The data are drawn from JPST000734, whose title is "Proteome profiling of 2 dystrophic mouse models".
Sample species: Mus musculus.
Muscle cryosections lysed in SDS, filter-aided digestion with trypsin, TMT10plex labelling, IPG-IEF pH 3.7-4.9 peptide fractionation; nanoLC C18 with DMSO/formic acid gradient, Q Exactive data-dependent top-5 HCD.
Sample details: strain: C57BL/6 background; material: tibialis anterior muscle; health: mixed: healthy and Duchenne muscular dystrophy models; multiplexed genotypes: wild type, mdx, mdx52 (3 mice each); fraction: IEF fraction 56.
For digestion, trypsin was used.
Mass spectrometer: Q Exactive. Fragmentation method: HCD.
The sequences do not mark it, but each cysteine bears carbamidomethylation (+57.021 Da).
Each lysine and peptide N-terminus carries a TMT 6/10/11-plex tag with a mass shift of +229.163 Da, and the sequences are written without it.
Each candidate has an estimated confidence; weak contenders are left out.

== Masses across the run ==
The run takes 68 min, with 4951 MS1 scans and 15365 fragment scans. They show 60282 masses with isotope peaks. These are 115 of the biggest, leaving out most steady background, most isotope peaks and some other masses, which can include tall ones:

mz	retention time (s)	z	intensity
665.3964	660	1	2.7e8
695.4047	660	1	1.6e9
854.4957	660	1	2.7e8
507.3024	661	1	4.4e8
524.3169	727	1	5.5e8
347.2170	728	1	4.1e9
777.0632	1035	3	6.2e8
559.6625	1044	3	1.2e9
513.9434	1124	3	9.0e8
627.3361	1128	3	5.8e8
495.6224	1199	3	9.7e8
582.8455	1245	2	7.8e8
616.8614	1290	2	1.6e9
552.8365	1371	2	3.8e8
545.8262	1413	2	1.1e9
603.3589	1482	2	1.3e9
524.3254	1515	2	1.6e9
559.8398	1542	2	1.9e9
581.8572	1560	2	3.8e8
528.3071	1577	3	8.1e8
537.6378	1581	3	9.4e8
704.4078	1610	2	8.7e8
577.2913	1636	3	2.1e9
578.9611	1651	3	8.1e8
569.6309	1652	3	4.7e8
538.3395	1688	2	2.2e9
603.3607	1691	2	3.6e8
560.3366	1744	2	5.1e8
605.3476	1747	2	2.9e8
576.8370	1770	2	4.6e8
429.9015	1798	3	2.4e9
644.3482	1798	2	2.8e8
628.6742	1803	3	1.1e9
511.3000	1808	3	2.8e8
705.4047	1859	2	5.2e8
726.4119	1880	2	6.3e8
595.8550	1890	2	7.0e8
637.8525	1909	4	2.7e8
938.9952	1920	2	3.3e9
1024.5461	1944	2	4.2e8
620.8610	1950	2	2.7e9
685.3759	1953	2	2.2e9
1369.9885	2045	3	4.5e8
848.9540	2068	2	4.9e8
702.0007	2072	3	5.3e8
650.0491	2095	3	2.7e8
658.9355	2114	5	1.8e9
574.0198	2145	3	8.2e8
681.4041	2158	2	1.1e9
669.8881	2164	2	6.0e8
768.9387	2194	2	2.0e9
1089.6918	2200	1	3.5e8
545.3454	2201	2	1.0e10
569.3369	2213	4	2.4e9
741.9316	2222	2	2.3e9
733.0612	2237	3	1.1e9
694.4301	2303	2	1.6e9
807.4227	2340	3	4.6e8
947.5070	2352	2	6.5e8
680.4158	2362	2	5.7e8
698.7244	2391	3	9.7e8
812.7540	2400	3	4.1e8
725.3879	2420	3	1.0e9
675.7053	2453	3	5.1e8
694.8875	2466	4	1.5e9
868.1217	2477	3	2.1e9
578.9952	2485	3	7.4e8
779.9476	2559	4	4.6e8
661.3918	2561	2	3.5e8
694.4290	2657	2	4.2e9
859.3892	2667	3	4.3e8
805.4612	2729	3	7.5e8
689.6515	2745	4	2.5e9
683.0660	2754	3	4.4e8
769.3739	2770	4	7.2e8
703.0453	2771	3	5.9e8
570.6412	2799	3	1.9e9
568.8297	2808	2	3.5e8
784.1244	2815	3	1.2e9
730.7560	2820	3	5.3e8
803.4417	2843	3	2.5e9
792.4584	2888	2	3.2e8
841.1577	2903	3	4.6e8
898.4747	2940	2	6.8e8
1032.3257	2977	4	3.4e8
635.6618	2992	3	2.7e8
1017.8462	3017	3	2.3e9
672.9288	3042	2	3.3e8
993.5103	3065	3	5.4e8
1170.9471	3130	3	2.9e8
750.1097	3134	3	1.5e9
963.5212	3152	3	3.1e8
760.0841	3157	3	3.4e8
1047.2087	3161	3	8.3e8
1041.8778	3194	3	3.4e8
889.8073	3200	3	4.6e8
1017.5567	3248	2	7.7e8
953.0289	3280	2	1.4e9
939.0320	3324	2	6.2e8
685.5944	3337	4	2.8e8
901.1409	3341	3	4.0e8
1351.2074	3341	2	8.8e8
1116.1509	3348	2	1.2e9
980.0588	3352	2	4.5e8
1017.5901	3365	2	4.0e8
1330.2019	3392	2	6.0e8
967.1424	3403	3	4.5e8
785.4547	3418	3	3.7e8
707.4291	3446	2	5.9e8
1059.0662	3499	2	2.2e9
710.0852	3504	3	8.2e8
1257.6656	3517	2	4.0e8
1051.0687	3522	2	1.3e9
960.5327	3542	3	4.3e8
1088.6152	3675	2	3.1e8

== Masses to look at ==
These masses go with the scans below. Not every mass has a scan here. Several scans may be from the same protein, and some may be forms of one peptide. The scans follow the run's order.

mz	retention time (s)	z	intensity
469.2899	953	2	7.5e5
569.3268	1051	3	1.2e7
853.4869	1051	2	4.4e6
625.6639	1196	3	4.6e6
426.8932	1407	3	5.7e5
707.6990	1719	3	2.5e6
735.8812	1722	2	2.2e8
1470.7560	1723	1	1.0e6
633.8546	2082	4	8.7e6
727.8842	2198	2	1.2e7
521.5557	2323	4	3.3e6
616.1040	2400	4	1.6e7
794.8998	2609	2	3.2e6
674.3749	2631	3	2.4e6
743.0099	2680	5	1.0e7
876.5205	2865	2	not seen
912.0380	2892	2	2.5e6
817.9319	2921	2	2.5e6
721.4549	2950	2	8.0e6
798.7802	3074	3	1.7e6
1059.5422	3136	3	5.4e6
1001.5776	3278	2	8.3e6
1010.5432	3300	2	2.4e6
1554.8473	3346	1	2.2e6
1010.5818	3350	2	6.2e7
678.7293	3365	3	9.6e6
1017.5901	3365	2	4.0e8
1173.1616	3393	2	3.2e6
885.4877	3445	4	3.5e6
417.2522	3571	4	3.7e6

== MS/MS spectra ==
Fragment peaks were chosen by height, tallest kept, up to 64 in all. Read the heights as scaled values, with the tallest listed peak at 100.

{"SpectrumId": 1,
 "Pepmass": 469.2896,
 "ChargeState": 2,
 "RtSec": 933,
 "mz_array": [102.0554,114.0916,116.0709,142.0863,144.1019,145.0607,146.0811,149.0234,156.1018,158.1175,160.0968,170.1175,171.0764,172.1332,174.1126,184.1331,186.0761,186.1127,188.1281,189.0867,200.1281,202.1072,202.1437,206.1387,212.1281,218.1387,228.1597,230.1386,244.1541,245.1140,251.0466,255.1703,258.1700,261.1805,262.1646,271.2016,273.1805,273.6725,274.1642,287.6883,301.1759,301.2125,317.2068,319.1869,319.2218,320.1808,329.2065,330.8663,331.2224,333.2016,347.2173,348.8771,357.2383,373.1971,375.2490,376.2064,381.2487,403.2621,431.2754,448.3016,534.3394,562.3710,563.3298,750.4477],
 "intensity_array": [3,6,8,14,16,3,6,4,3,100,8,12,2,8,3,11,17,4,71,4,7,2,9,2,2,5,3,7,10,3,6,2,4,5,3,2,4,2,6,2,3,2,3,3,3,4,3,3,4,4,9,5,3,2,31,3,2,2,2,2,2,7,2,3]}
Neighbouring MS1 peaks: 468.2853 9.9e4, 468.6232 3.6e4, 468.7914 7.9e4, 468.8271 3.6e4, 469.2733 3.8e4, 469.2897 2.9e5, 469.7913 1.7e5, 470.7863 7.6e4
Ranked matches: unidentified

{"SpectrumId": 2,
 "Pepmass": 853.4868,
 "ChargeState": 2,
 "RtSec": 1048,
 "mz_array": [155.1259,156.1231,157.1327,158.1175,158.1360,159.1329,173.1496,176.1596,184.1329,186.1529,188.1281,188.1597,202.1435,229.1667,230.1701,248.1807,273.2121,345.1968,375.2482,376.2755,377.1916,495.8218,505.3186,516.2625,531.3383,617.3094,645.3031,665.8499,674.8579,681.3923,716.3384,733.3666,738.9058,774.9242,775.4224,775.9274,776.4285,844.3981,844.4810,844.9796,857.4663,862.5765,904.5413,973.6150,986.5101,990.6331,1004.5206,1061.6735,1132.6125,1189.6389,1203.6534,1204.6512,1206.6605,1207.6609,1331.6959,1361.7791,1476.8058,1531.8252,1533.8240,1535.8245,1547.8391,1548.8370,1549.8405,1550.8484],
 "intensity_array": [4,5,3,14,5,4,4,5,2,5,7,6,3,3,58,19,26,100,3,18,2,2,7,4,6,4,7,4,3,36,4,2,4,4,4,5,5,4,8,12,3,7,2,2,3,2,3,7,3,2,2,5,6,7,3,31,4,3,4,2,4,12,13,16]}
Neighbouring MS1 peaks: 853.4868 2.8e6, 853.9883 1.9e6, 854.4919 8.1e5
Ranked matches:
  N(+0.98)GNEAQKEK (prob. 99%)
What each peak is: 230.1701 (whole tag), 345.1968 (b1), 376.2755 (y1), 495.8218 (y4^2), 505.3186 (y2), 516.2625 (b3), 531.3383 (y5^2), 617.3094 (a4), 645.3031 (b4), 665.8499 (b8^2), 681.3923 (y8^2), 716.3384 (b5), 844.3981 (b6), 844.4810 (precursor-H2O^2), 844.9796 (precursor-NH3^2), 862.5765 (y3), 973.6150 (y4-NH3), 990.6331 (y4), 1061.6735 (y5), 1361.7791 (y8)

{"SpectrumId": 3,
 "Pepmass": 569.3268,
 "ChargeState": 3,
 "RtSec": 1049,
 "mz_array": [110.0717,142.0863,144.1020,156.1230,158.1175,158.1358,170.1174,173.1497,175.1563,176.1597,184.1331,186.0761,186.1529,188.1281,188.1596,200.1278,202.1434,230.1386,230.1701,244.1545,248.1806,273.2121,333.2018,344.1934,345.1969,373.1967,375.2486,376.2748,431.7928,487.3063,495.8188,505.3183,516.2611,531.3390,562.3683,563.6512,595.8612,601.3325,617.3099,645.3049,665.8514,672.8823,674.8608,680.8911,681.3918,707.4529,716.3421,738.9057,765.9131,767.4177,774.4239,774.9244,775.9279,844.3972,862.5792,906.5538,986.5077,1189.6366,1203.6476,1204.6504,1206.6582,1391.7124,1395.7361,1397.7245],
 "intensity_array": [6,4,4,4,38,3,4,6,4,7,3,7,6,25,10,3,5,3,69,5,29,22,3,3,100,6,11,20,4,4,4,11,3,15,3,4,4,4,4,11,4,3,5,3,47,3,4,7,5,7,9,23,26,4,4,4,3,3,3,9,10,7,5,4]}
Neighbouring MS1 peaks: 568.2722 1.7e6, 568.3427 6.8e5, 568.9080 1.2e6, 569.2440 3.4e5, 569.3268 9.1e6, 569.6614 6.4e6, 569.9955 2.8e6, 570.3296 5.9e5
Same neutral mass as scan 2, at another charge and at about the same time. Shared peaks include that scan's b6, b8^2, y1, y2, y3, y4^2, y5^2 and y8^2.
Ranked matches:
  N(+0.98)GNEAQKEK (prob. 99%)
What each peak is: 230.1701 (whole tag), 244.1545 (y2-H2O^2), 345.1969 (b1), 376.2748 (y1), 431.7928 (y3^2), 487.3063 (y2-H2O), 495.8188 (y4^2), 505.3183 (y2), 516.2611 (b3), 531.3390 (y5^2), 563.6512 (precursor-NH3^3), 595.8612 (y6^2), 601.3325 (b7^2), 617.3099 (a4), 645.3049 (b4), 665.8514 (b8^2), 672.8823 (y8-NH3^2), 681.3918 (y8^2), 716.3421 (b5), 844.3972 (b6), 862.5792 (y3)

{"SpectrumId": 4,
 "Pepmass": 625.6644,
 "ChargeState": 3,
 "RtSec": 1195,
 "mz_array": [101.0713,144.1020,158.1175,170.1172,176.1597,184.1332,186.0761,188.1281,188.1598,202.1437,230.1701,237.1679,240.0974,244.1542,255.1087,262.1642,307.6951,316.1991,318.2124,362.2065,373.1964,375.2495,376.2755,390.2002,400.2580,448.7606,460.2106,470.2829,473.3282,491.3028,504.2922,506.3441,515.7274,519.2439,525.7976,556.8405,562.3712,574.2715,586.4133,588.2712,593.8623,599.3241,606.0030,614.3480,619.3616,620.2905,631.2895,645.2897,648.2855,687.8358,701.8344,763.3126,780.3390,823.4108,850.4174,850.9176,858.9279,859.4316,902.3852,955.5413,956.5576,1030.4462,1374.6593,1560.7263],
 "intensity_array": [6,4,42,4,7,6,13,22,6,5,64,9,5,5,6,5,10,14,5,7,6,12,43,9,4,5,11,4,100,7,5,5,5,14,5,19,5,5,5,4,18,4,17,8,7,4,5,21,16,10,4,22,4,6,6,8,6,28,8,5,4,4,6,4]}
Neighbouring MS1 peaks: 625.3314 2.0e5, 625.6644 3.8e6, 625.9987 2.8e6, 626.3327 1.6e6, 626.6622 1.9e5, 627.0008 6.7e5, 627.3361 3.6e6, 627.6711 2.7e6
Ranked matches:
  CEEDRQQNIPK (prob. 99%)
What each peak is: 101.0713 (imm(Q)), 230.1701 (whole tag), 237.1679 (y2^2), 362.2065 (a1), 376.2755 (y1), 390.2002 (b1), 460.2106 (b5^2), 473.3282 (y2), 515.7274 (b6-NH3^2), 519.2439 (b2), 556.8405 (y7^2), 586.4133 (y3), 588.2712 (b7^2), 614.3480 (y8^2), 620.2905 (a3), 645.2897 (b8^2), 648.2855 (b3), 701.8344 (b9^2), 763.3126 (b4), 902.3852 (b5-NH3), 1030.4462 (b6-NH3)

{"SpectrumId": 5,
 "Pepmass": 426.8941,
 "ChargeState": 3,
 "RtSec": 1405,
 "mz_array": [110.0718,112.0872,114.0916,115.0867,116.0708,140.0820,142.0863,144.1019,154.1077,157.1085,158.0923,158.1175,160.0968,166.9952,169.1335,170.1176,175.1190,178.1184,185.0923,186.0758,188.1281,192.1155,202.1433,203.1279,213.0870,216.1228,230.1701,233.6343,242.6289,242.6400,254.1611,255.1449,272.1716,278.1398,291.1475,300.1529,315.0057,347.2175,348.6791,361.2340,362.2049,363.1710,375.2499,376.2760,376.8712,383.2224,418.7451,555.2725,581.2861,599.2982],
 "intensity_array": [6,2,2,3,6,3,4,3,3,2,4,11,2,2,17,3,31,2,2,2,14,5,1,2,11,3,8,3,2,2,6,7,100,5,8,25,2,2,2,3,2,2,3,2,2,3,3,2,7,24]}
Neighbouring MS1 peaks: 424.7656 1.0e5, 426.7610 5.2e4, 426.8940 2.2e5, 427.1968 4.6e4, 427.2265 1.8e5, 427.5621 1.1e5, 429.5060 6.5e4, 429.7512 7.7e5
Ranked matches:
  H(+15.99)TDPVPDPR (prob. 90%)
What each peak is: 110.0718 (imm(H)), 112.0872 (imm(R-NH3)), 157.1085 (y1-H2O), 158.0923 (y1-NH3), 175.1190 (y1), 185.0923 (int DP-CO), 192.1155 (b1^2), 213.0870 (int DP), 230.1701 (whole tag), 233.6343 (b2-H2O^2), 242.6289 (y4^2), 242.6400 (b2^2), 254.1611 (y2-H2O), 255.1449 (y2-NH3), 272.1716 (y2), 291.1475 (b3-H2O^2), 300.1529 (b3^2), 348.6791 (b4^2), 383.2224 (b1), 581.2861 (b3-H2O), 599.2982 (b3)

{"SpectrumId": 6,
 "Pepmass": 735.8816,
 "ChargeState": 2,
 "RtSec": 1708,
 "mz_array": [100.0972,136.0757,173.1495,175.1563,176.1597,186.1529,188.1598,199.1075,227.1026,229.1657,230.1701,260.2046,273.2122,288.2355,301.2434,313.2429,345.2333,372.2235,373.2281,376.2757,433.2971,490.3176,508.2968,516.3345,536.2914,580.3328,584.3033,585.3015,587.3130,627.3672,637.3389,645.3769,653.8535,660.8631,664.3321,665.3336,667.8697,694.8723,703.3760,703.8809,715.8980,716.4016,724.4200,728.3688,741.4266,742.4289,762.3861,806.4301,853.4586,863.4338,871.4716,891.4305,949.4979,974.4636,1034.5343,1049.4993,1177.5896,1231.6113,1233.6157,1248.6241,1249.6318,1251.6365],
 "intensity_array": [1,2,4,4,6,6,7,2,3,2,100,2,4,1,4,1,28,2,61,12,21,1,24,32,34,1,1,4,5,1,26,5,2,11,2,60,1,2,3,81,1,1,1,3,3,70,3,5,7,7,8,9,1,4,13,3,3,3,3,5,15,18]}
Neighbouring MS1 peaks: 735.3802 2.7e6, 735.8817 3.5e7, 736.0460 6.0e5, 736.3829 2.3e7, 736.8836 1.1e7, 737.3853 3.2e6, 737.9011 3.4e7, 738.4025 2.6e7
Ranked matches:
  E(+14.02)YEPEM(+15.99)GK (prob. 90%)
What each peak is: 136.0757 (imm(Y)), 230.1701 (whole tag), 345.2333 (a1), 373.2281 (b1), 376.2757 (y1), 433.2971 (y2), 508.2968 (a2), 516.3345 (y3-CH4SO), 536.2914 (b2), 580.3328 (y3), 637.3389 (a3), 645.3769 (y4-CH4SO), 665.3336 (b3), 703.8809 (precursor-CH4SO^2), 742.4289 (y5-CH4SO), 762.3861 (b4), 806.4301 (y5), 863.4338 (a5), 871.4716 (y6-CH4SO), 891.4305 (b5), 974.4636 (b6-CH4SO), 1034.5343 (y7-CH4SO)

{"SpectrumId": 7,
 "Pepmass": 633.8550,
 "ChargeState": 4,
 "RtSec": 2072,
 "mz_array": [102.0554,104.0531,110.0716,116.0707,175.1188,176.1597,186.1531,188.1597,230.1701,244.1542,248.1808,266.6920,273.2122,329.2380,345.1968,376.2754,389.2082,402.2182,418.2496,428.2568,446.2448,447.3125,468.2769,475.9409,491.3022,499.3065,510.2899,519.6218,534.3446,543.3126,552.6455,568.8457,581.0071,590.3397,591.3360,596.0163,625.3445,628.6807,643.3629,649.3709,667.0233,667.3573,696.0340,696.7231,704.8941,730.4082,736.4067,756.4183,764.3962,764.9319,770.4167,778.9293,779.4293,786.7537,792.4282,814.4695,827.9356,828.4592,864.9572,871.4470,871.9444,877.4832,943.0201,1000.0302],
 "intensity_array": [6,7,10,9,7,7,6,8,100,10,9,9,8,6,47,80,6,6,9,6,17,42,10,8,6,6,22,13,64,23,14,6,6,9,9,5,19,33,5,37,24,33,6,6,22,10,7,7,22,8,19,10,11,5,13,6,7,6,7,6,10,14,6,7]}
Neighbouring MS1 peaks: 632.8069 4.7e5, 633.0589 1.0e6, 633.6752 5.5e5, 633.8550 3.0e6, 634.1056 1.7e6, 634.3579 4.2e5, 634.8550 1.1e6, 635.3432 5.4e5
Ranked matches:
  DTPPKRE(+14.02)EMVLDDSAK (prob. 40%)
  DTPPKREE(+14.02)MVLDDSAK (prob. 40%)
  DTPPKR(+14.02)EEMVLDDSAK (prob. 5%)
What each peak is (top candidate): 102.0554 (imm(E)), 104.0531 (imm(M)), 230.1701 (whole tag), 345.1968 (b1), 376.2754 (y1), 418.2496 (a2), 446.2448 (b2), 447.3125 (y2), 475.9409 (b8^3), 499.3065 (b5^2), 519.6218 (b9^3), 534.3446 (y3), 552.6455 (b10^3), 568.8457 (b6-NH3^2), 590.3397 (b11^3), 628.6807 (b12^3), 649.3709 (y4), 667.0233 (b13^3), 667.3573 (b13^3 isotope), 696.0340 (b14^3), 704.8941 (b8-NH3^2), 764.3962 (y5), 770.4167 (b9-NH3^2), 778.9293 (b9^2), 779.4293 (b9^2 isotope), 828.4592 (b10^2), 877.4832 (y6), 1000.0302 (b13^2)

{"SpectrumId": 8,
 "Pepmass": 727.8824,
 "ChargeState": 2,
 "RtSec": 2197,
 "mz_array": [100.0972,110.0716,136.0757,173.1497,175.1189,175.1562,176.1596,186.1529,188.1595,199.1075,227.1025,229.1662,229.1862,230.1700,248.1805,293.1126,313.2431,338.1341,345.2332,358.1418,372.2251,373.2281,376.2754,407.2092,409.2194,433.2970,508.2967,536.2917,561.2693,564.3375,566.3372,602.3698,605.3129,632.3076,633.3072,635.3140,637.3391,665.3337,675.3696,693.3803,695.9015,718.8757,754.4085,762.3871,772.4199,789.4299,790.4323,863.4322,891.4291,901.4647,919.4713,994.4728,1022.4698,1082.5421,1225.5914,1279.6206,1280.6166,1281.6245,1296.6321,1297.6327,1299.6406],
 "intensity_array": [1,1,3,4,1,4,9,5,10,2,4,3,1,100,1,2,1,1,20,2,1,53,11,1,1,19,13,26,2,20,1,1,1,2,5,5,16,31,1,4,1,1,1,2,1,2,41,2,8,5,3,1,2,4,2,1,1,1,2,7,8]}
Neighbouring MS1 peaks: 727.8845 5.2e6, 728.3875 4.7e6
Against scan 6, the neutral mass is about 16.00 Da lighter. The peaks in common include scan 6's b1, b2, b3, b4, b5, y1 and y2. Shifted by that mass: that scan's y3 to 564.3375, y5 to 790.4323.
Ranked matches:
  E(+14.02)YEPEMGK (prob. 90%)
What each peak is: 136.0757 (imm(Y)), 199.1075 (int EP-CO), 227.1025 (int EP), 230.1700 (whole tag), 293.1126 (int YE), 345.2332 (a1), 358.1418 (int PEM), 373.2281 (b1), 376.2754 (y1), 433.2970 (y2), 508.2967 (a2), 536.2917 (b2), 564.3375 (y3), 637.3391 (a3), 665.3337 (b3), 675.3696 (y4-H2O), 693.3803 (y4), 718.8757 (precursor-H2O^2), 762.3871 (b4), 772.4199 (y5-H2O), 790.4323 (y5), 863.4322 (a5), 891.4291 (b5), 901.4647 (y6-H2O), 919.4713 (y6), 994.4728 (a6), 1022.4698 (b6), 1082.5421 (y7)

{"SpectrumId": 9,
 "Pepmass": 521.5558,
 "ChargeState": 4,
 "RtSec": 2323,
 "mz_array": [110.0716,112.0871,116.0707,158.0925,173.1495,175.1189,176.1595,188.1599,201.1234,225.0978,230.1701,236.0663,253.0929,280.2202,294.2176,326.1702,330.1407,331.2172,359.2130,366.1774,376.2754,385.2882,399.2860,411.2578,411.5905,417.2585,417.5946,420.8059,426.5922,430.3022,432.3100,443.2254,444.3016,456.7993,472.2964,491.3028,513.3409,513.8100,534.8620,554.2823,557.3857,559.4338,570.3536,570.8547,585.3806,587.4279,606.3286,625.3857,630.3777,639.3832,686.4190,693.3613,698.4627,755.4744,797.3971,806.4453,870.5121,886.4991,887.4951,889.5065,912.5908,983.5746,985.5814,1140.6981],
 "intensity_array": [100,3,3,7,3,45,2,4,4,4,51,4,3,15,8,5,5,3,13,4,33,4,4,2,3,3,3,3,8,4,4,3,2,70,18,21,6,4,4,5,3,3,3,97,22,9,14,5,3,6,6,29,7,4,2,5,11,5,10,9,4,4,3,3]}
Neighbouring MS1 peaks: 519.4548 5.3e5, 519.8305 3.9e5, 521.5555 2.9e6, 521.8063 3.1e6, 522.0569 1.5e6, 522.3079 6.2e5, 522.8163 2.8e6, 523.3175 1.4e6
Ranked matches:
  KPLN(+0.98)IDHLSDDK (prob. 99%)
What each peak is: 110.0716 (imm(H)), 201.1234 (int LS), 225.0978 (int DH-CO), 230.1701 (whole tag), 253.0929 (int DH), 294.2176 (b1^2), 326.1702 (int PLN(+0.98)), 366.1774 (int IDH), 376.2754 (y1), 399.2860 (b3^2), 426.5922 (b7^3), 456.7993 (b4^2), 491.3028 (y2), 513.3409 (b5^2), 554.2823 (int PLN(+0.98)ID), 559.4338 (a1), 570.8547 (b6^2), 587.4279 (b1), 606.3286 (y3), 630.3777 (b7-H2O^2), 639.3832 (b7^2), 693.3613 (y4), 806.4453 (y5), 912.5908 (b4), 1140.6981 (b6)

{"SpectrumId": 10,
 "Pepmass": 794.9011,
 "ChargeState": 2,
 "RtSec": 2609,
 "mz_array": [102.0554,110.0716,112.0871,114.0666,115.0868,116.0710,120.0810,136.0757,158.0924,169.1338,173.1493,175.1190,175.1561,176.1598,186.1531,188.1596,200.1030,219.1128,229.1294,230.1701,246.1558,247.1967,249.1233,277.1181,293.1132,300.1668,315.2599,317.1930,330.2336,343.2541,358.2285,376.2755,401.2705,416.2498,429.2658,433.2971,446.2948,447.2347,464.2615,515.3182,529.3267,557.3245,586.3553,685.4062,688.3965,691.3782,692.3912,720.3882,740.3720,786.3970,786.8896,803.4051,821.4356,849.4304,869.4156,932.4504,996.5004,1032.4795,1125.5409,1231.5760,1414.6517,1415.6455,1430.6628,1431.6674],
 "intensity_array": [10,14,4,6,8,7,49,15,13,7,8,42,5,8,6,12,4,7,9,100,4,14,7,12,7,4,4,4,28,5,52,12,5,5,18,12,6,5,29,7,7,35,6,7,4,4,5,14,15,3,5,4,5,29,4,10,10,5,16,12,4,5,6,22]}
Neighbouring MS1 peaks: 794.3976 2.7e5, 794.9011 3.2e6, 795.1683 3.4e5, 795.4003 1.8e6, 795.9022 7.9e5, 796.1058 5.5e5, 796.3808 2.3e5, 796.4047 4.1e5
Ranked matches:
  QAQYEFEFAAR (prob. 99%)
What each peak is: 102.0554 (imm(E)), 112.0871 (imm(R-NH3)), 120.0810 (imm(F)), 136.0757 (imm(Y)), 158.0924 (y1-NH3), 175.1190 (y1), 200.1030 (int AQ), 219.1128 (int FA), 229.1294 (y2-NH3), 230.1701 (whole tag), 246.1558 (y2), 249.1233 (int EF-CO), 277.1181 (int EF), 293.1132 (int YE), 300.1668 (y3-NH3), 317.1930 (y3), 330.2336 (a1), 358.2285 (b1), 401.2705 (a2), 429.2658 (b2), 447.2347 (y4-NH3), 464.2615 (y4), 529.3267 (a3), 557.3245 (b3), 692.3912 (a4), 720.3882 (b4), 740.3720 (y6), 821.4356 (a5), 849.4304 (b5), 869.4156 (y7), 996.5004 (b6), 1032.4795 (y8), 1125.5409 (b7), 1231.5760 (y10)

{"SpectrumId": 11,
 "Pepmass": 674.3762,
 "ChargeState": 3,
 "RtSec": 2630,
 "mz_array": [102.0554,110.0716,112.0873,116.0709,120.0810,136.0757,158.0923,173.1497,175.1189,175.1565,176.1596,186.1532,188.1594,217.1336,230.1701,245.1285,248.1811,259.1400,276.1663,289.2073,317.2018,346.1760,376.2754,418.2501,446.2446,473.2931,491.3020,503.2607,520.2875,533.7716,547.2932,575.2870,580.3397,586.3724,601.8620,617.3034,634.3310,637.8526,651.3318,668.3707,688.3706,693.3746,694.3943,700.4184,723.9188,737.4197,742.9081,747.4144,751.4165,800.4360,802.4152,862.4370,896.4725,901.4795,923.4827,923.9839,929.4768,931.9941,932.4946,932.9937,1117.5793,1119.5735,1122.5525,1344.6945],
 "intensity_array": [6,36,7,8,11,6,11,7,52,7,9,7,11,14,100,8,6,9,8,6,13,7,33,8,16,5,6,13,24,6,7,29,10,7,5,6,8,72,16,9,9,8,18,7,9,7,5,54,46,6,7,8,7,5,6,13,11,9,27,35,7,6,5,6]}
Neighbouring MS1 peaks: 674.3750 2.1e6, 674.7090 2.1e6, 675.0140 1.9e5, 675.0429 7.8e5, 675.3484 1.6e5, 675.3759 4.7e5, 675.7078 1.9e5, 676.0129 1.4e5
Ranked matches:
  SEELNKDLNPFTR (prob. 99%)
What each peak is: 102.0554 (imm(E)), 112.0873 (imm(R-NH3)), 120.0810 (imm(F)), 158.0923 (y1-NH3), 175.1189 (y1), 217.1336 (int PF-CO), 230.1701 (whole tag), 245.1285 (int PF), 259.1400 (y2-NH3), 276.1663 (y2), 289.2073 (a1), 317.2018 (b1), 346.1760 (int PFT), 418.2501 (a2), 446.2446 (b2), 473.2931 (int KD), 503.2607 (y4-NH3), 520.2875 (y4), 547.2932 (a3), 575.2870 (b3), 580.3397 (b6^2), 586.3724 (int KDL), 617.3034 (y5-NH3), 634.3310 (y5), 637.8526 (b7^2), 668.3707 (precursor-H2O^3), 688.3706 (b4), 694.3943 (b8^2), 700.4184 (int LNKD), 723.9188 (y10^2), 742.9081 (b9-NH3^2), 747.4144 (y6), 751.4165 (b9^2), 802.4152 (b5), 862.4370 (y7)

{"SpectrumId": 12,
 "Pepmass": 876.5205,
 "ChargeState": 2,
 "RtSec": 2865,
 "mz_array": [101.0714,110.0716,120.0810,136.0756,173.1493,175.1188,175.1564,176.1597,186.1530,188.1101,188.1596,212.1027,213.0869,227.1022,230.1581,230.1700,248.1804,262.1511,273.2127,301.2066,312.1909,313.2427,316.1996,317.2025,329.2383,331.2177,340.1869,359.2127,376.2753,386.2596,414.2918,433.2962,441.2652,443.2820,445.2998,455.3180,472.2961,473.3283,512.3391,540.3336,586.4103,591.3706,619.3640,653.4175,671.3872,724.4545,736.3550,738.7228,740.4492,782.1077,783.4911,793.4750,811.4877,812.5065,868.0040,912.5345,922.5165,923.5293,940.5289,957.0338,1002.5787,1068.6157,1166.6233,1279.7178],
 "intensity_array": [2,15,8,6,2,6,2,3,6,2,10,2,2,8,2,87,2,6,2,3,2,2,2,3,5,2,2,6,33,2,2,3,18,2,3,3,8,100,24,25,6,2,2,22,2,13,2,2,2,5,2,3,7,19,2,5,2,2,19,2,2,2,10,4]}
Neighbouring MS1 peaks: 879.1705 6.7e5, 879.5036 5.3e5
Ranked matches:
  PNVLASEPEIPK (prob. 99%)
What each peak is: 227.1022 (int EP), 230.1700 (whole tag), 340.1869 (int PEI), 376.2753 (y1), 441.2652 (b2), 455.3180 (y2-H2O), 473.3283 (y2), 512.3391 (a3), 540.3336 (b3), 586.4103 (y3), 653.4175 (b4), 724.4545 (b5), 783.4911 (a6), 793.4750 (b6-H2O), 811.4877 (b6), 812.5065 (y5), 868.0040 (precursor-NH3^2), 912.5345 (a7), 922.5165 (b7-H2O), 940.5289 (b7), 1166.6233 (b9), 1279.7178 (b10)

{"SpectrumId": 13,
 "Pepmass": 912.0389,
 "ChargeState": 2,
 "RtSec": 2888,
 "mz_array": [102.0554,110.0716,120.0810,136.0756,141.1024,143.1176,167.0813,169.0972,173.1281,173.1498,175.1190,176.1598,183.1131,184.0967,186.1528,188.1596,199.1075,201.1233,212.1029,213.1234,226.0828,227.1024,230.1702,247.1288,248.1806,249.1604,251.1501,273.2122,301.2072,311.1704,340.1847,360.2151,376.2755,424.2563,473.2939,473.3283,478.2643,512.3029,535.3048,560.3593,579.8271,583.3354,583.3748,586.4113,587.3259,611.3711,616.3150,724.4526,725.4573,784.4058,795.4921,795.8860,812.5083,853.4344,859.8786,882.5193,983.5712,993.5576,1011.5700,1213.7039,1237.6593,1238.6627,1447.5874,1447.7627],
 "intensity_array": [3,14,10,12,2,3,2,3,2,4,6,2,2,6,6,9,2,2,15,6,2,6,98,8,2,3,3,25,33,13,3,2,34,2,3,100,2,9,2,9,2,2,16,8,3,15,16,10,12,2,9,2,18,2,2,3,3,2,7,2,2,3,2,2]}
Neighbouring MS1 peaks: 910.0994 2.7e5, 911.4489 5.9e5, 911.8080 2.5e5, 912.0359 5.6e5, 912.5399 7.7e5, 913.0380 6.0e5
Relative to scan 12, the neutral mass is about 71.04 Da heavier. The peaks in common include scan 12's y1, y2, y3 and y5. Shifted by that mass: scan 12's b2 to 512.3029 (b3 here), b3 to 611.3711 (b4 here), b4 to 724.4526 (b5 here), b5 to 795.4921 (b6 here), b6 to 882.5193 (b7 here).
Ranked matches:
  APNVLASEPEIPK (prob. 99%)
What each peak is: 102.0554 (imm(E)), 199.1075 (int EP-CO), 212.1029 (int PN), 227.1024 (int EP), 230.1702 (whole tag), 273.2122 (a1), 301.2072 (b1), 311.1704 (int PNV), 340.1847 (int PEI), 376.2755 (y1), 424.2563 (int PNVL), 473.3283 (y2), 512.3029 (b3), 583.3748 (a4), 586.4113 (y3), 611.3711 (b4), 724.4526 (b5), 795.4921 (b6), 812.5083 (y5), 882.5193 (b7), 983.5712 (a8), 993.5576 (b8-H2O), 1011.5700 (b8), 1237.6593 (b10), 1238.6627 (b10 isotope)

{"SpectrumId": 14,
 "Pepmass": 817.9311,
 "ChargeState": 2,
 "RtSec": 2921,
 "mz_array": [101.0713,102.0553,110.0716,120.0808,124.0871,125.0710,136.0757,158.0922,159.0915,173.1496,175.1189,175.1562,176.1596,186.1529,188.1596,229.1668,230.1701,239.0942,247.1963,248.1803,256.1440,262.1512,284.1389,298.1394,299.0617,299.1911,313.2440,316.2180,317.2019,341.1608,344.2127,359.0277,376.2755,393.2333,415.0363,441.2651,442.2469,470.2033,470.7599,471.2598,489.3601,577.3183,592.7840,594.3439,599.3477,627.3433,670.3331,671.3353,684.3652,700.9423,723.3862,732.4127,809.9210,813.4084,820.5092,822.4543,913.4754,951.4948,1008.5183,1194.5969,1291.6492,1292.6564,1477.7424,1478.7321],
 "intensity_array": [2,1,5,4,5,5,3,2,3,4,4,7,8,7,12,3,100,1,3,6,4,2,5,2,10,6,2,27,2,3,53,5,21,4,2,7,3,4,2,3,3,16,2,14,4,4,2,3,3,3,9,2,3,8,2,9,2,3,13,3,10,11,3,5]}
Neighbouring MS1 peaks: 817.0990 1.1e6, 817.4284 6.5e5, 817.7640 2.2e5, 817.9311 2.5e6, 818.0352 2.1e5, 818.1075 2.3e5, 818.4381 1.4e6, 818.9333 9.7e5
Ranked matches:
  NPWGEVEW(+31.99)K (prob. 90%)
What each peak is: 102.0553 (imm(E)), 159.0915 (imm(W)), 230.1701 (whole tag), 256.1440 (int PW-CO), 284.1389 (int PW), 316.2180 (a1), 341.1608 (int PWG), 344.2127 (b1), 376.2755 (y1), 441.2651 (b2), 470.2033 (int PWGE), 577.3183 (y2-NH3), 594.3439 (y2), 599.3477 (a3), 627.3433 (b3), 684.3652 (b4), 723.3862 (y3), 813.4084 (b5), 822.4543 (y4), 951.4948 (y5), 1008.5183 (y6), 1194.5969 (y7), 1291.6492 (y8), 1292.6564 (y8 isotope)

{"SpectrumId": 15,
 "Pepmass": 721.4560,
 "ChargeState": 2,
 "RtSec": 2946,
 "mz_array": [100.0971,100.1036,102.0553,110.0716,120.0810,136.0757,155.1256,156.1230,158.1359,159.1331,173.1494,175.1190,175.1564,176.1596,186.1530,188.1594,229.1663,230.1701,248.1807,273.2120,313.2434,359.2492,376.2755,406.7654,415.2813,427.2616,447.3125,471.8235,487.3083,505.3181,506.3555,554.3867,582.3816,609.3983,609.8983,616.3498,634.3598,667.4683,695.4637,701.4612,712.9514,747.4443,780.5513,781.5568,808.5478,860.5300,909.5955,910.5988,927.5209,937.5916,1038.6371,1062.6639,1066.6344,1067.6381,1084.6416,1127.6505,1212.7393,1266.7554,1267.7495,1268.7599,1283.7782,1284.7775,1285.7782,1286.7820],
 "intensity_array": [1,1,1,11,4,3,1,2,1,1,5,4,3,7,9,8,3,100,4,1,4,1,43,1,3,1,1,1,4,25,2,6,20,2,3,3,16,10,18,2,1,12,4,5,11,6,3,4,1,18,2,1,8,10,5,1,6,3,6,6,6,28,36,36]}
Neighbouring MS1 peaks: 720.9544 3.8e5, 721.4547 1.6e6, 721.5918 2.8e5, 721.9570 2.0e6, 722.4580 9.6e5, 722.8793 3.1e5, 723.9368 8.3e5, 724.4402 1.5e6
Ranked matches:
  VRPLLEEK (prob. 85%)
What each peak is: 102.0553 (imm(E)), 230.1701 (whole tag), 359.2492 (y1-NH3), 376.2755 (y1), 487.3083 (y2-H2O), 505.3181 (y2), 554.3867 (a3), 582.3816 (b3), 616.3498 (y3-H2O), 634.3598 (y3), 695.4637 (b4), 712.9514 (precursor-NH3^2), 747.4443 (y4), 808.5478 (b5), 860.5300 (y5), 937.5916 (b6), 1066.6344 (b7), 1067.6381 (b7 isotope)

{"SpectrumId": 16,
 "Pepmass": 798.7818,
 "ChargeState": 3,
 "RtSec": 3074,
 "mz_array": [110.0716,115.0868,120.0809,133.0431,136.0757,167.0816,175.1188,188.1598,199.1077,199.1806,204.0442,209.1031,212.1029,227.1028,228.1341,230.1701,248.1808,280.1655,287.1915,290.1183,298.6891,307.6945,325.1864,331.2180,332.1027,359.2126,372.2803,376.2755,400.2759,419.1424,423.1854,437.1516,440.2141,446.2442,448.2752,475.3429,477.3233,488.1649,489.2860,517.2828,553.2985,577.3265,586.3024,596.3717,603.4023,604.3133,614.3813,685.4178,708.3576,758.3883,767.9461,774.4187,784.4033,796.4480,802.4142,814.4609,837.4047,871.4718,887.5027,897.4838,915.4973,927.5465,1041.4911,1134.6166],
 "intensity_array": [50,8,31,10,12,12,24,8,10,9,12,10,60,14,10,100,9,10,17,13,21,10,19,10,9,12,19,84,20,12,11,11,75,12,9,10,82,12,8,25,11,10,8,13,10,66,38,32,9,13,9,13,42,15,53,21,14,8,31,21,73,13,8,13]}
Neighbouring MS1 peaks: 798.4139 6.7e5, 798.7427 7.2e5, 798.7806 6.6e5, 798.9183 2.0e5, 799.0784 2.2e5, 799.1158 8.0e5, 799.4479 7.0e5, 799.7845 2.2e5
Ranked matches:
  ESASPTIPNLDLLEAHTK (prob. 99%)
What each peak is: 110.0716 (imm(H)), 199.1077 (int PT), 209.1031 (int AH), 212.1029 (int PN), 228.1341 (int NL), 230.1701 (whole tag), 298.6891 (y3-H2O^2), 307.6945 (y3^2), 325.1864 (int IPN), 331.2180 (a1), 359.2126 (b1), 376.2755 (y1), 440.2141 (int PNLD), 446.2442 (b2), 477.3233 (y2), 489.2860 (a3), 517.2828 (b3), 553.2985 (int PNLDL), 586.3024 (b4-H2O), 596.3717 (y3-H2O), 604.3133 (b4), 614.3813 (y3), 685.4178 (y4), 774.4187 (a6), 784.4033 (b6-H2O), 796.4480 (y5-H2O), 802.4142 (b6), 814.4609 (y5), 887.5027 (y14-NH3^2), 897.4838 (b7-H2O), 915.4973 (b7), 927.5465 (y6)

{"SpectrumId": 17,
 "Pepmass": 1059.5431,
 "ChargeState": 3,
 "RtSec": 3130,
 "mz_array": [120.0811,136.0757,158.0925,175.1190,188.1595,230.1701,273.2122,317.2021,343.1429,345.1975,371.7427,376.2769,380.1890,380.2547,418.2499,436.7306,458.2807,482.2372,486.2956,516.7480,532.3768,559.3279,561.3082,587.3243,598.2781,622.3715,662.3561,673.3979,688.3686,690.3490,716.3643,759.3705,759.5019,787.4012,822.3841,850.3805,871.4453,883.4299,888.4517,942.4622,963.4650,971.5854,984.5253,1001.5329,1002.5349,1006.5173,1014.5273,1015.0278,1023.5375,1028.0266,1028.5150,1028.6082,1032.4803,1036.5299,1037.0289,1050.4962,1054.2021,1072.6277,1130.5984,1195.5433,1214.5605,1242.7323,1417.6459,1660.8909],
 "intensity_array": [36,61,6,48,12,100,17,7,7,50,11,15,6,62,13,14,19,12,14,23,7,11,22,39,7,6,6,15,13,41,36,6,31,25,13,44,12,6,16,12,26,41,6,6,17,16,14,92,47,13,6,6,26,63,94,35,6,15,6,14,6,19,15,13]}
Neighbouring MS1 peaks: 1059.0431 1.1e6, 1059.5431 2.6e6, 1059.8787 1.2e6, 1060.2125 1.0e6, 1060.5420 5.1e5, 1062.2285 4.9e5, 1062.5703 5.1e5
Ranked matches:
  STE(+14.02)ECLSYFGVSETTGLTPDQVKR (prob. 90%)
What each peak is: 120.0811 (imm(F)), 136.0757 (imm(Y)), 158.0925 (y1-NH3), 175.1190 (y1), 230.1701 (whole tag), 317.2021 (b1), 371.7427 (y4-NH3^2), 380.2547 (y4^2), 418.2499 (b2), 486.2956 (y6^2), 532.3768 (y2), 561.3082 (b3), 662.3561 (a4), 690.3490 (b4), 759.5019 (y4), 822.3841 (a5), 850.3805 (b5), 963.4650 (b6), 971.5854 (y6), 1032.4803 (b7-H2O), 1050.4962 (b7), 1072.6277 (y7), 1195.5433 (b8-H2O), 1242.7323 (y9), 1417.6459 (b10), 1660.8909 (y13)

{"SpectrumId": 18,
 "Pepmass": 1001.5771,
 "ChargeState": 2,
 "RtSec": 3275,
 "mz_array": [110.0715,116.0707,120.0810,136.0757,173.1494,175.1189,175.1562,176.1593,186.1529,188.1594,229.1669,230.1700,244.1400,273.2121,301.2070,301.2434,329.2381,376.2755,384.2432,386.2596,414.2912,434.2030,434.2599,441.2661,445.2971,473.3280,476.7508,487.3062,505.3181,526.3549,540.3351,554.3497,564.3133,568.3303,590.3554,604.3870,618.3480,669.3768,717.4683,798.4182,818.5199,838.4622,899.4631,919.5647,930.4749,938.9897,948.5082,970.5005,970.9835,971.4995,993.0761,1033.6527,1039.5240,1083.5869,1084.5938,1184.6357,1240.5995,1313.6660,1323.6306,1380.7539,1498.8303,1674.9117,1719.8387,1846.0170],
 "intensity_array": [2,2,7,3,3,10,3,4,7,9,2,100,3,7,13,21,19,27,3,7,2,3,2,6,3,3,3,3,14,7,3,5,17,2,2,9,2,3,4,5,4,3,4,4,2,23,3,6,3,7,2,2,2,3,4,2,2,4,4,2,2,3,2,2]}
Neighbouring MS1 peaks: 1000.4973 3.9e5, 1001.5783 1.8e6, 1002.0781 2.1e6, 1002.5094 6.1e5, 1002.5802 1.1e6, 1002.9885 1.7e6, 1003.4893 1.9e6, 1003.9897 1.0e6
Ranked matches:
  VGE(-18.01)ATETALTTLVEK (prob. 75%)
  VGEAT(-18.01)ETALTTLVEK (prob. 5%)
What each peak is (top candidate): 230.1700 (whole tag), 301.2434 (a1), 329.2381 (b1), 376.2755 (y1), 386.2596 (b2), 487.3062 (y2-H2O), 505.3181 (y2), 540.3351 (a4), 568.3303 (b4), 604.3870 (y3), 669.3768 (b5), 717.4683 (y4), 798.4182 (b6), 818.5199 (y5), 899.4631 (b7), 919.5647 (y6), 970.5005 (b8), 971.4995 (b8 isotope), 1083.5869 (b9), 1084.5938 (b9 isotope), 1184.6357 (b10), 1380.7539 (b12-H2O)

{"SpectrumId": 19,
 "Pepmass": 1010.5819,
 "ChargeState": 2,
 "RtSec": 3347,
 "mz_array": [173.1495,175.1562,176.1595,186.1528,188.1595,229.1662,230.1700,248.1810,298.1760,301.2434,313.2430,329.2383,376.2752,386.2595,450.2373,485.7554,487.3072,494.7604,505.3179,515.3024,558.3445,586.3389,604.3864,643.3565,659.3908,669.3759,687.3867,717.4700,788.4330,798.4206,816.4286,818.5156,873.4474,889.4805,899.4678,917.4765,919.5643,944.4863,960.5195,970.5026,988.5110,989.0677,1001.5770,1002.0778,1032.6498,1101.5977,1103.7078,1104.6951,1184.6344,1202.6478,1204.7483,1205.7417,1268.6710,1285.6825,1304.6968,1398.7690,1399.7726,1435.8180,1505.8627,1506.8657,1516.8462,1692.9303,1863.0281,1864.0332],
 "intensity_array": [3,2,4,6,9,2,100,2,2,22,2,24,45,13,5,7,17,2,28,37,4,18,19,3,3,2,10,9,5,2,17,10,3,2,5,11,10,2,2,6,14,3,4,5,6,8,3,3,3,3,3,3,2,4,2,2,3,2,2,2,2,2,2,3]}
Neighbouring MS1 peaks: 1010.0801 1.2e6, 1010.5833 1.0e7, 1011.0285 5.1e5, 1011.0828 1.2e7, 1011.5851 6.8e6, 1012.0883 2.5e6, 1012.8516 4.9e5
Ranked matches:
  VGEATETALTTLVEK (prob. 99%)
What each peak is: 230.1700 (whole tag), 301.2434 (a1), 329.2383 (b1), 376.2752 (y1), 386.2595 (b2), 487.3072 (a3), 505.3179 (y2), 515.3024 (b3), 558.3445 (a4), 586.3389 (b4), 604.3864 (y3), 659.3908 (a5), 669.3759 (b5-H2O), 687.3867 (b5), 717.4700 (y4), 788.4330 (a6), 798.4206 (b6-H2O), 816.4286 (b6), 818.5156 (y5), 889.4805 (a7), 899.4678 (b7-H2O), 917.4765 (b7), 919.5643 (y6), 960.5195 (a8), 970.5026 (b8-H2O), 988.5110 (b8), 1001.5770 (precursor-H2O^2), 1002.0778 (precursor-H2O^2 isotope), 1032.6498 (y7), 1101.5977 (b9), 1184.6344 (b10-H2O), 1202.6478 (b10), 1285.6825 (b11-H2O), 1398.7690 (b12-H2O), 1399.7726 (b12-H2O isotope), 1505.8627 (y12), 1506.8657 (y12 isotope)

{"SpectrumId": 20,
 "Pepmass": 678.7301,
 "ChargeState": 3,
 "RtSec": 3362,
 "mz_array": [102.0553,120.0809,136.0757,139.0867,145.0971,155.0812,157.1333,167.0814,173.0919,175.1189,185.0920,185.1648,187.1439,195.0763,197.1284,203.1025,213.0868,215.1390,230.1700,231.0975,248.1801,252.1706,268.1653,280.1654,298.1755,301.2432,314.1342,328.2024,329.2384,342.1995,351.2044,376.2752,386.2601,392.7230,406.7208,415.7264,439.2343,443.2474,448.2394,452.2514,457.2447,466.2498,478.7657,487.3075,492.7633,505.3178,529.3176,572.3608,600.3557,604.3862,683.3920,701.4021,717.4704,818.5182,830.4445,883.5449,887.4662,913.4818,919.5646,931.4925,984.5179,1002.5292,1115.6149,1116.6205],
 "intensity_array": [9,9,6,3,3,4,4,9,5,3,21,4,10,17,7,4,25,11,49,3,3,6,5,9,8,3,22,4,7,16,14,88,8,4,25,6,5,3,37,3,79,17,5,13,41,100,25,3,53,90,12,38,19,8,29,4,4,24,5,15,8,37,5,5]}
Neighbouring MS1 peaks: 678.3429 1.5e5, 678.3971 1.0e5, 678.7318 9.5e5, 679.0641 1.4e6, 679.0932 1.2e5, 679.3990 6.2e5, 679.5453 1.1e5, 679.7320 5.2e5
Relative to scan 19, the neutral mass is about 14.02 Da heavier. The peaks in common include that scan's b1, b2, y1, y2, y3, y4, y5 and y6. Shifted by that mass: scan 19's b3 to 529.3176, b4 to 600.3557, b5 to 701.4021, b6 to 830.4445, b7 to 931.4925.
Ranked matches:
  VGE(+14.02)ATETALTTLVEK (prob. 90%)
What each peak is: 102.0553 (imm(E)), 145.0971 (int AT-CO), 155.0812 (int AT-H2O), 173.0919 (int AT), 185.0920 (int TT-H2O), 187.1439 (int LT-CO), 197.1284 (int LT-H2O), 203.1025 (int TT), 213.0868 (int TE-H2O), 215.1390 (int LT), 230.1700 (whole tag), 231.0975 (int TE), 301.2432 (a1), 329.2384 (b1), 342.1995 (int LVE), 376.2752 (y1), 386.2601 (b2), 443.2474 (int TLVE), 487.3075 (y2-H2O), 505.3178 (y2), 529.3176 (b3), 572.3608 (a4), 600.3557 (b4), 604.3862 (y3), 683.3920 (b5-H2O), 701.4021 (b5), 717.4704 (y4), 818.5182 (y5), 830.4445 (b6), 913.4818 (b7-H2O), 919.5646 (y6), 931.4925 (b7), 984.5179 (b8-H2O), 1002.5292 (b8), 1115.6149 (b9), 1116.6205 (b9 isotope)

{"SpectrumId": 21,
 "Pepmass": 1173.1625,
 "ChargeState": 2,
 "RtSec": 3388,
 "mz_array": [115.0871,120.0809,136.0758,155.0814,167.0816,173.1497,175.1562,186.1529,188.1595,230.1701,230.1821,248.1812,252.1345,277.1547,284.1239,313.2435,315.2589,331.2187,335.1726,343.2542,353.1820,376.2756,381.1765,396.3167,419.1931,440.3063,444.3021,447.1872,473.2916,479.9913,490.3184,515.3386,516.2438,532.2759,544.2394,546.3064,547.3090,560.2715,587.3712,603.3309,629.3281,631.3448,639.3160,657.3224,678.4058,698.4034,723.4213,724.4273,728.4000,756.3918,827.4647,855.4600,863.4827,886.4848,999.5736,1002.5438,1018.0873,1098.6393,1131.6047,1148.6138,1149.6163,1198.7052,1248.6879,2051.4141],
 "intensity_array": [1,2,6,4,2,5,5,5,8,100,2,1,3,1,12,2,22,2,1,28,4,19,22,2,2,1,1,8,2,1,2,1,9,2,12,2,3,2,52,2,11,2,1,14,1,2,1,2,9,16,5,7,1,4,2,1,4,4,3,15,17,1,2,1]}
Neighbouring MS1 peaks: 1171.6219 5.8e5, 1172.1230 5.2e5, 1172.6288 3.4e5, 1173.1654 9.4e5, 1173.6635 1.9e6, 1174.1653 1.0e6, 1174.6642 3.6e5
Ranked matches:
  LPPGEYIVVPSTFEPNK (prob. 99%)
What each peak is: 120.0809 (imm(F)), 136.0758 (imm(Y)), 230.1701 (whole tag), 252.1345 (int PPG), 284.1239 (int PGE), 315.2589 (a1), 343.2542 (b1), 376.2756 (y1), 381.1765 (int PPGE), 440.3063 (b2), 447.1872 (int PGEY), 473.2916 (y2-NH3), 490.3184 (y2), 544.2394 (int PPGEY), 560.2715 (int PGEYI), 587.3712 (y3), 657.3224 (int PPGEYI), 698.4034 (y4-H2O), 723.4213 (b5), 863.4827 (y5), 886.4848 (b6), 999.5736 (b7), 1098.6393 (b8), 1148.6138 (y8), 1149.6163 (y8 isotope)

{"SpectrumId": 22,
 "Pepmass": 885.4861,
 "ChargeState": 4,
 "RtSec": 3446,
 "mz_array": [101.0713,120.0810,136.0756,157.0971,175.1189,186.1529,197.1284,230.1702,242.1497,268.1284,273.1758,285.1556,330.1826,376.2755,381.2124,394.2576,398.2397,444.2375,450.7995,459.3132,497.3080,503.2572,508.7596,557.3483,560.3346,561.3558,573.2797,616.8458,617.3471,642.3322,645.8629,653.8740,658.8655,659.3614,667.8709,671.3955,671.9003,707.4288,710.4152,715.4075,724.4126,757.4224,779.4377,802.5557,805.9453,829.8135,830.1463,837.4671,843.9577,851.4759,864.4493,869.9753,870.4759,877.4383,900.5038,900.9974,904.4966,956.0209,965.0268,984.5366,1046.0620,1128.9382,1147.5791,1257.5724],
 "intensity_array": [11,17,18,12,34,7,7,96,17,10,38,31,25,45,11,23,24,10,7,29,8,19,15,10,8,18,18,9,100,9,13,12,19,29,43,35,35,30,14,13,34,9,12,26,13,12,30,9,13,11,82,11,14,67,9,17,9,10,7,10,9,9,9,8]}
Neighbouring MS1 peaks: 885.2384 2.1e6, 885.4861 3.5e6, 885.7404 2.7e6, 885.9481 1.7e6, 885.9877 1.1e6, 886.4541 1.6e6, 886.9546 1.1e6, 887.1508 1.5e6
Ranked matches:
  AKELW(+31.99)DTLYQLETDKFEFGEK (prob. 40%)
What each peak is: 101.0713 (imm(Q)), 120.0810 (imm(F)), 136.0756 (imm(Y)), 230.1702 (whole tag), 376.2755 (y1), 394.2576 (b3^2), 450.7995 (b4^2), 617.3471 (b6^2), 658.8655 (b7-H2O^2), 659.3614 (b7-NH3^2), 667.8709 (b7^2), 715.4075 (b8-H2O^2), 724.4126 (b8^2), 805.9453 (b9^2), 869.9753 (b10^2), 870.4759 (b10^2 isotope), 900.9974 (y11^2), 956.0209 (y12-H2O^2), 965.0268 (y12^2)

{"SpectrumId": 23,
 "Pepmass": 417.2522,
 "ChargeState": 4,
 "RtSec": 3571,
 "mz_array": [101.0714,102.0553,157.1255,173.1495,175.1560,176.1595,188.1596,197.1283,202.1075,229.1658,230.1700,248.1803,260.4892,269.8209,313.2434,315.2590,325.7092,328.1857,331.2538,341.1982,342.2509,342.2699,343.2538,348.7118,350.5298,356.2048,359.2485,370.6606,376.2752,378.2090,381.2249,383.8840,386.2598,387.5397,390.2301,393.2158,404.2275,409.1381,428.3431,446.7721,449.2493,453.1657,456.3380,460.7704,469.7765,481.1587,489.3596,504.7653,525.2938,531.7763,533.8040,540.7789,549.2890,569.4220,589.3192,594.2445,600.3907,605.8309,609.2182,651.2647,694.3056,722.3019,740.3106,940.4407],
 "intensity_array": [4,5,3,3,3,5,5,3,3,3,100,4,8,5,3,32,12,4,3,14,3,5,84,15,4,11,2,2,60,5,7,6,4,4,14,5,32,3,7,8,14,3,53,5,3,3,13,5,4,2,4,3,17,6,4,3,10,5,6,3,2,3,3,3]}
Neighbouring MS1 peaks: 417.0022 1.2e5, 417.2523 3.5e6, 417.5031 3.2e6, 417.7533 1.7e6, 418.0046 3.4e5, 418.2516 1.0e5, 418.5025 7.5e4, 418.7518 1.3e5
Ranked matches: no confident match

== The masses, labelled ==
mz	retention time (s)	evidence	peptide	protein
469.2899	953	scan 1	unknown	-
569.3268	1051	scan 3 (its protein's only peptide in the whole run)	N(+0.98)GNEAQKEK	Ivd (rests on one peptide)
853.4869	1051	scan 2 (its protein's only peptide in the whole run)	N(+0.98)GNEAQKEK	Ivd (rests on one peptide)
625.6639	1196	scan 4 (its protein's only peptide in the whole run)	CEEDRQQNIPK	Cfi (rests on one peptide)
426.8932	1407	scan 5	H(+15.99)TDPVPDPR	Atp2a1 (or a close relative)
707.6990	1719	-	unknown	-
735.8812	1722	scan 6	E(+14.02)YEPEM(+15.99)GK	Atp2a1 (or a close relative)
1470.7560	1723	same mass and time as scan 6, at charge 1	E(+14.02)YEPEM(+15.99)GK	Atp2a1 (or a close relative)
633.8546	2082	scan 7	DTPPKRE(+14.02)EMVLDDSAK (site uncertain)	Atp2a1
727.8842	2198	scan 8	E(+14.02)YEPEMGK	Atp2a1 (or a close relative)
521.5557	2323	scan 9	KPLN(+0.98)IDHLSDDK	Tnnt3
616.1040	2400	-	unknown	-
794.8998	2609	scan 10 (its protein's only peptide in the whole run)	QAQYEFEFAAR	Hyal2 (rests on one peptide)
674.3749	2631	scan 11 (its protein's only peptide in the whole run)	SEELNKDLNPFTR	Yrdc (rests on one peptide)
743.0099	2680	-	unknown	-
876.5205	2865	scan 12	PNVLASEPEIPK	Ak2
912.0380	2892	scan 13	APNVLASEPEIPK	Ak2
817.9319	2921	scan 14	NPWGEVEW(+31.99)K	Capn1
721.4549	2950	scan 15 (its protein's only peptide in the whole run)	VRPLLEEK	Stfa2 (rests on one peptide)
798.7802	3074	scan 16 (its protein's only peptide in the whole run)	ESASPTIPNLDLLEAHTK	Phf2 (rests on one peptide)
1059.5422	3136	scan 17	STE(+14.02)ECLSYFGVSETTGLTPDQVKR	Atp2a1
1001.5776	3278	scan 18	VGE(-18.01)ATETALTTLVEK (uncertain)	Atp2a1, if the peptide is right
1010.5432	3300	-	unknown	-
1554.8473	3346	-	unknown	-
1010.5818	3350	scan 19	VGEATETALTTLVEK	Atp2a1
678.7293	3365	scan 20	VGE(+14.02)ATETALTTLVEK	Atp2a1
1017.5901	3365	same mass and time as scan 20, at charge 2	VGE(+14.02)ATETALTTLVEK	Atp2a1
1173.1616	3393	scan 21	LPPGEYIVVPSTFEPNK	Capn1
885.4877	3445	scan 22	AKELW(+31.99)DTLYQLETDKFEFGEK (only a guess)	Tnnt3, if the peptide is right
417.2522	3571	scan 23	unknown	-

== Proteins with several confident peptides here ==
- Scans 5, 6, 7, 8, 17, 19 and 20: 5 peptides of Sarcoplasmic/endoplasmic reticulum calcium ATPase 1 (Atp2a1, Q8R429). These scans cover residues 8-31, 121-128, 190-198, 437-451 and 568-583 of its 994 residues. 2 of the peptides could also come from a close relative. Scan 18 may belong here too.
- Scans 12 and 13: 2 peptides of Adenylate kinase 2, mitochondrial (Ak2, Q9WTP6). These scans cover residues 2-14 of its 239 residues.
- Scans 14 and 21: 2 peptides of Calpain-1 catalytic subunit (Capn1, O35350). These scans cover residues 296-304 and 488-504 of its 713 residues.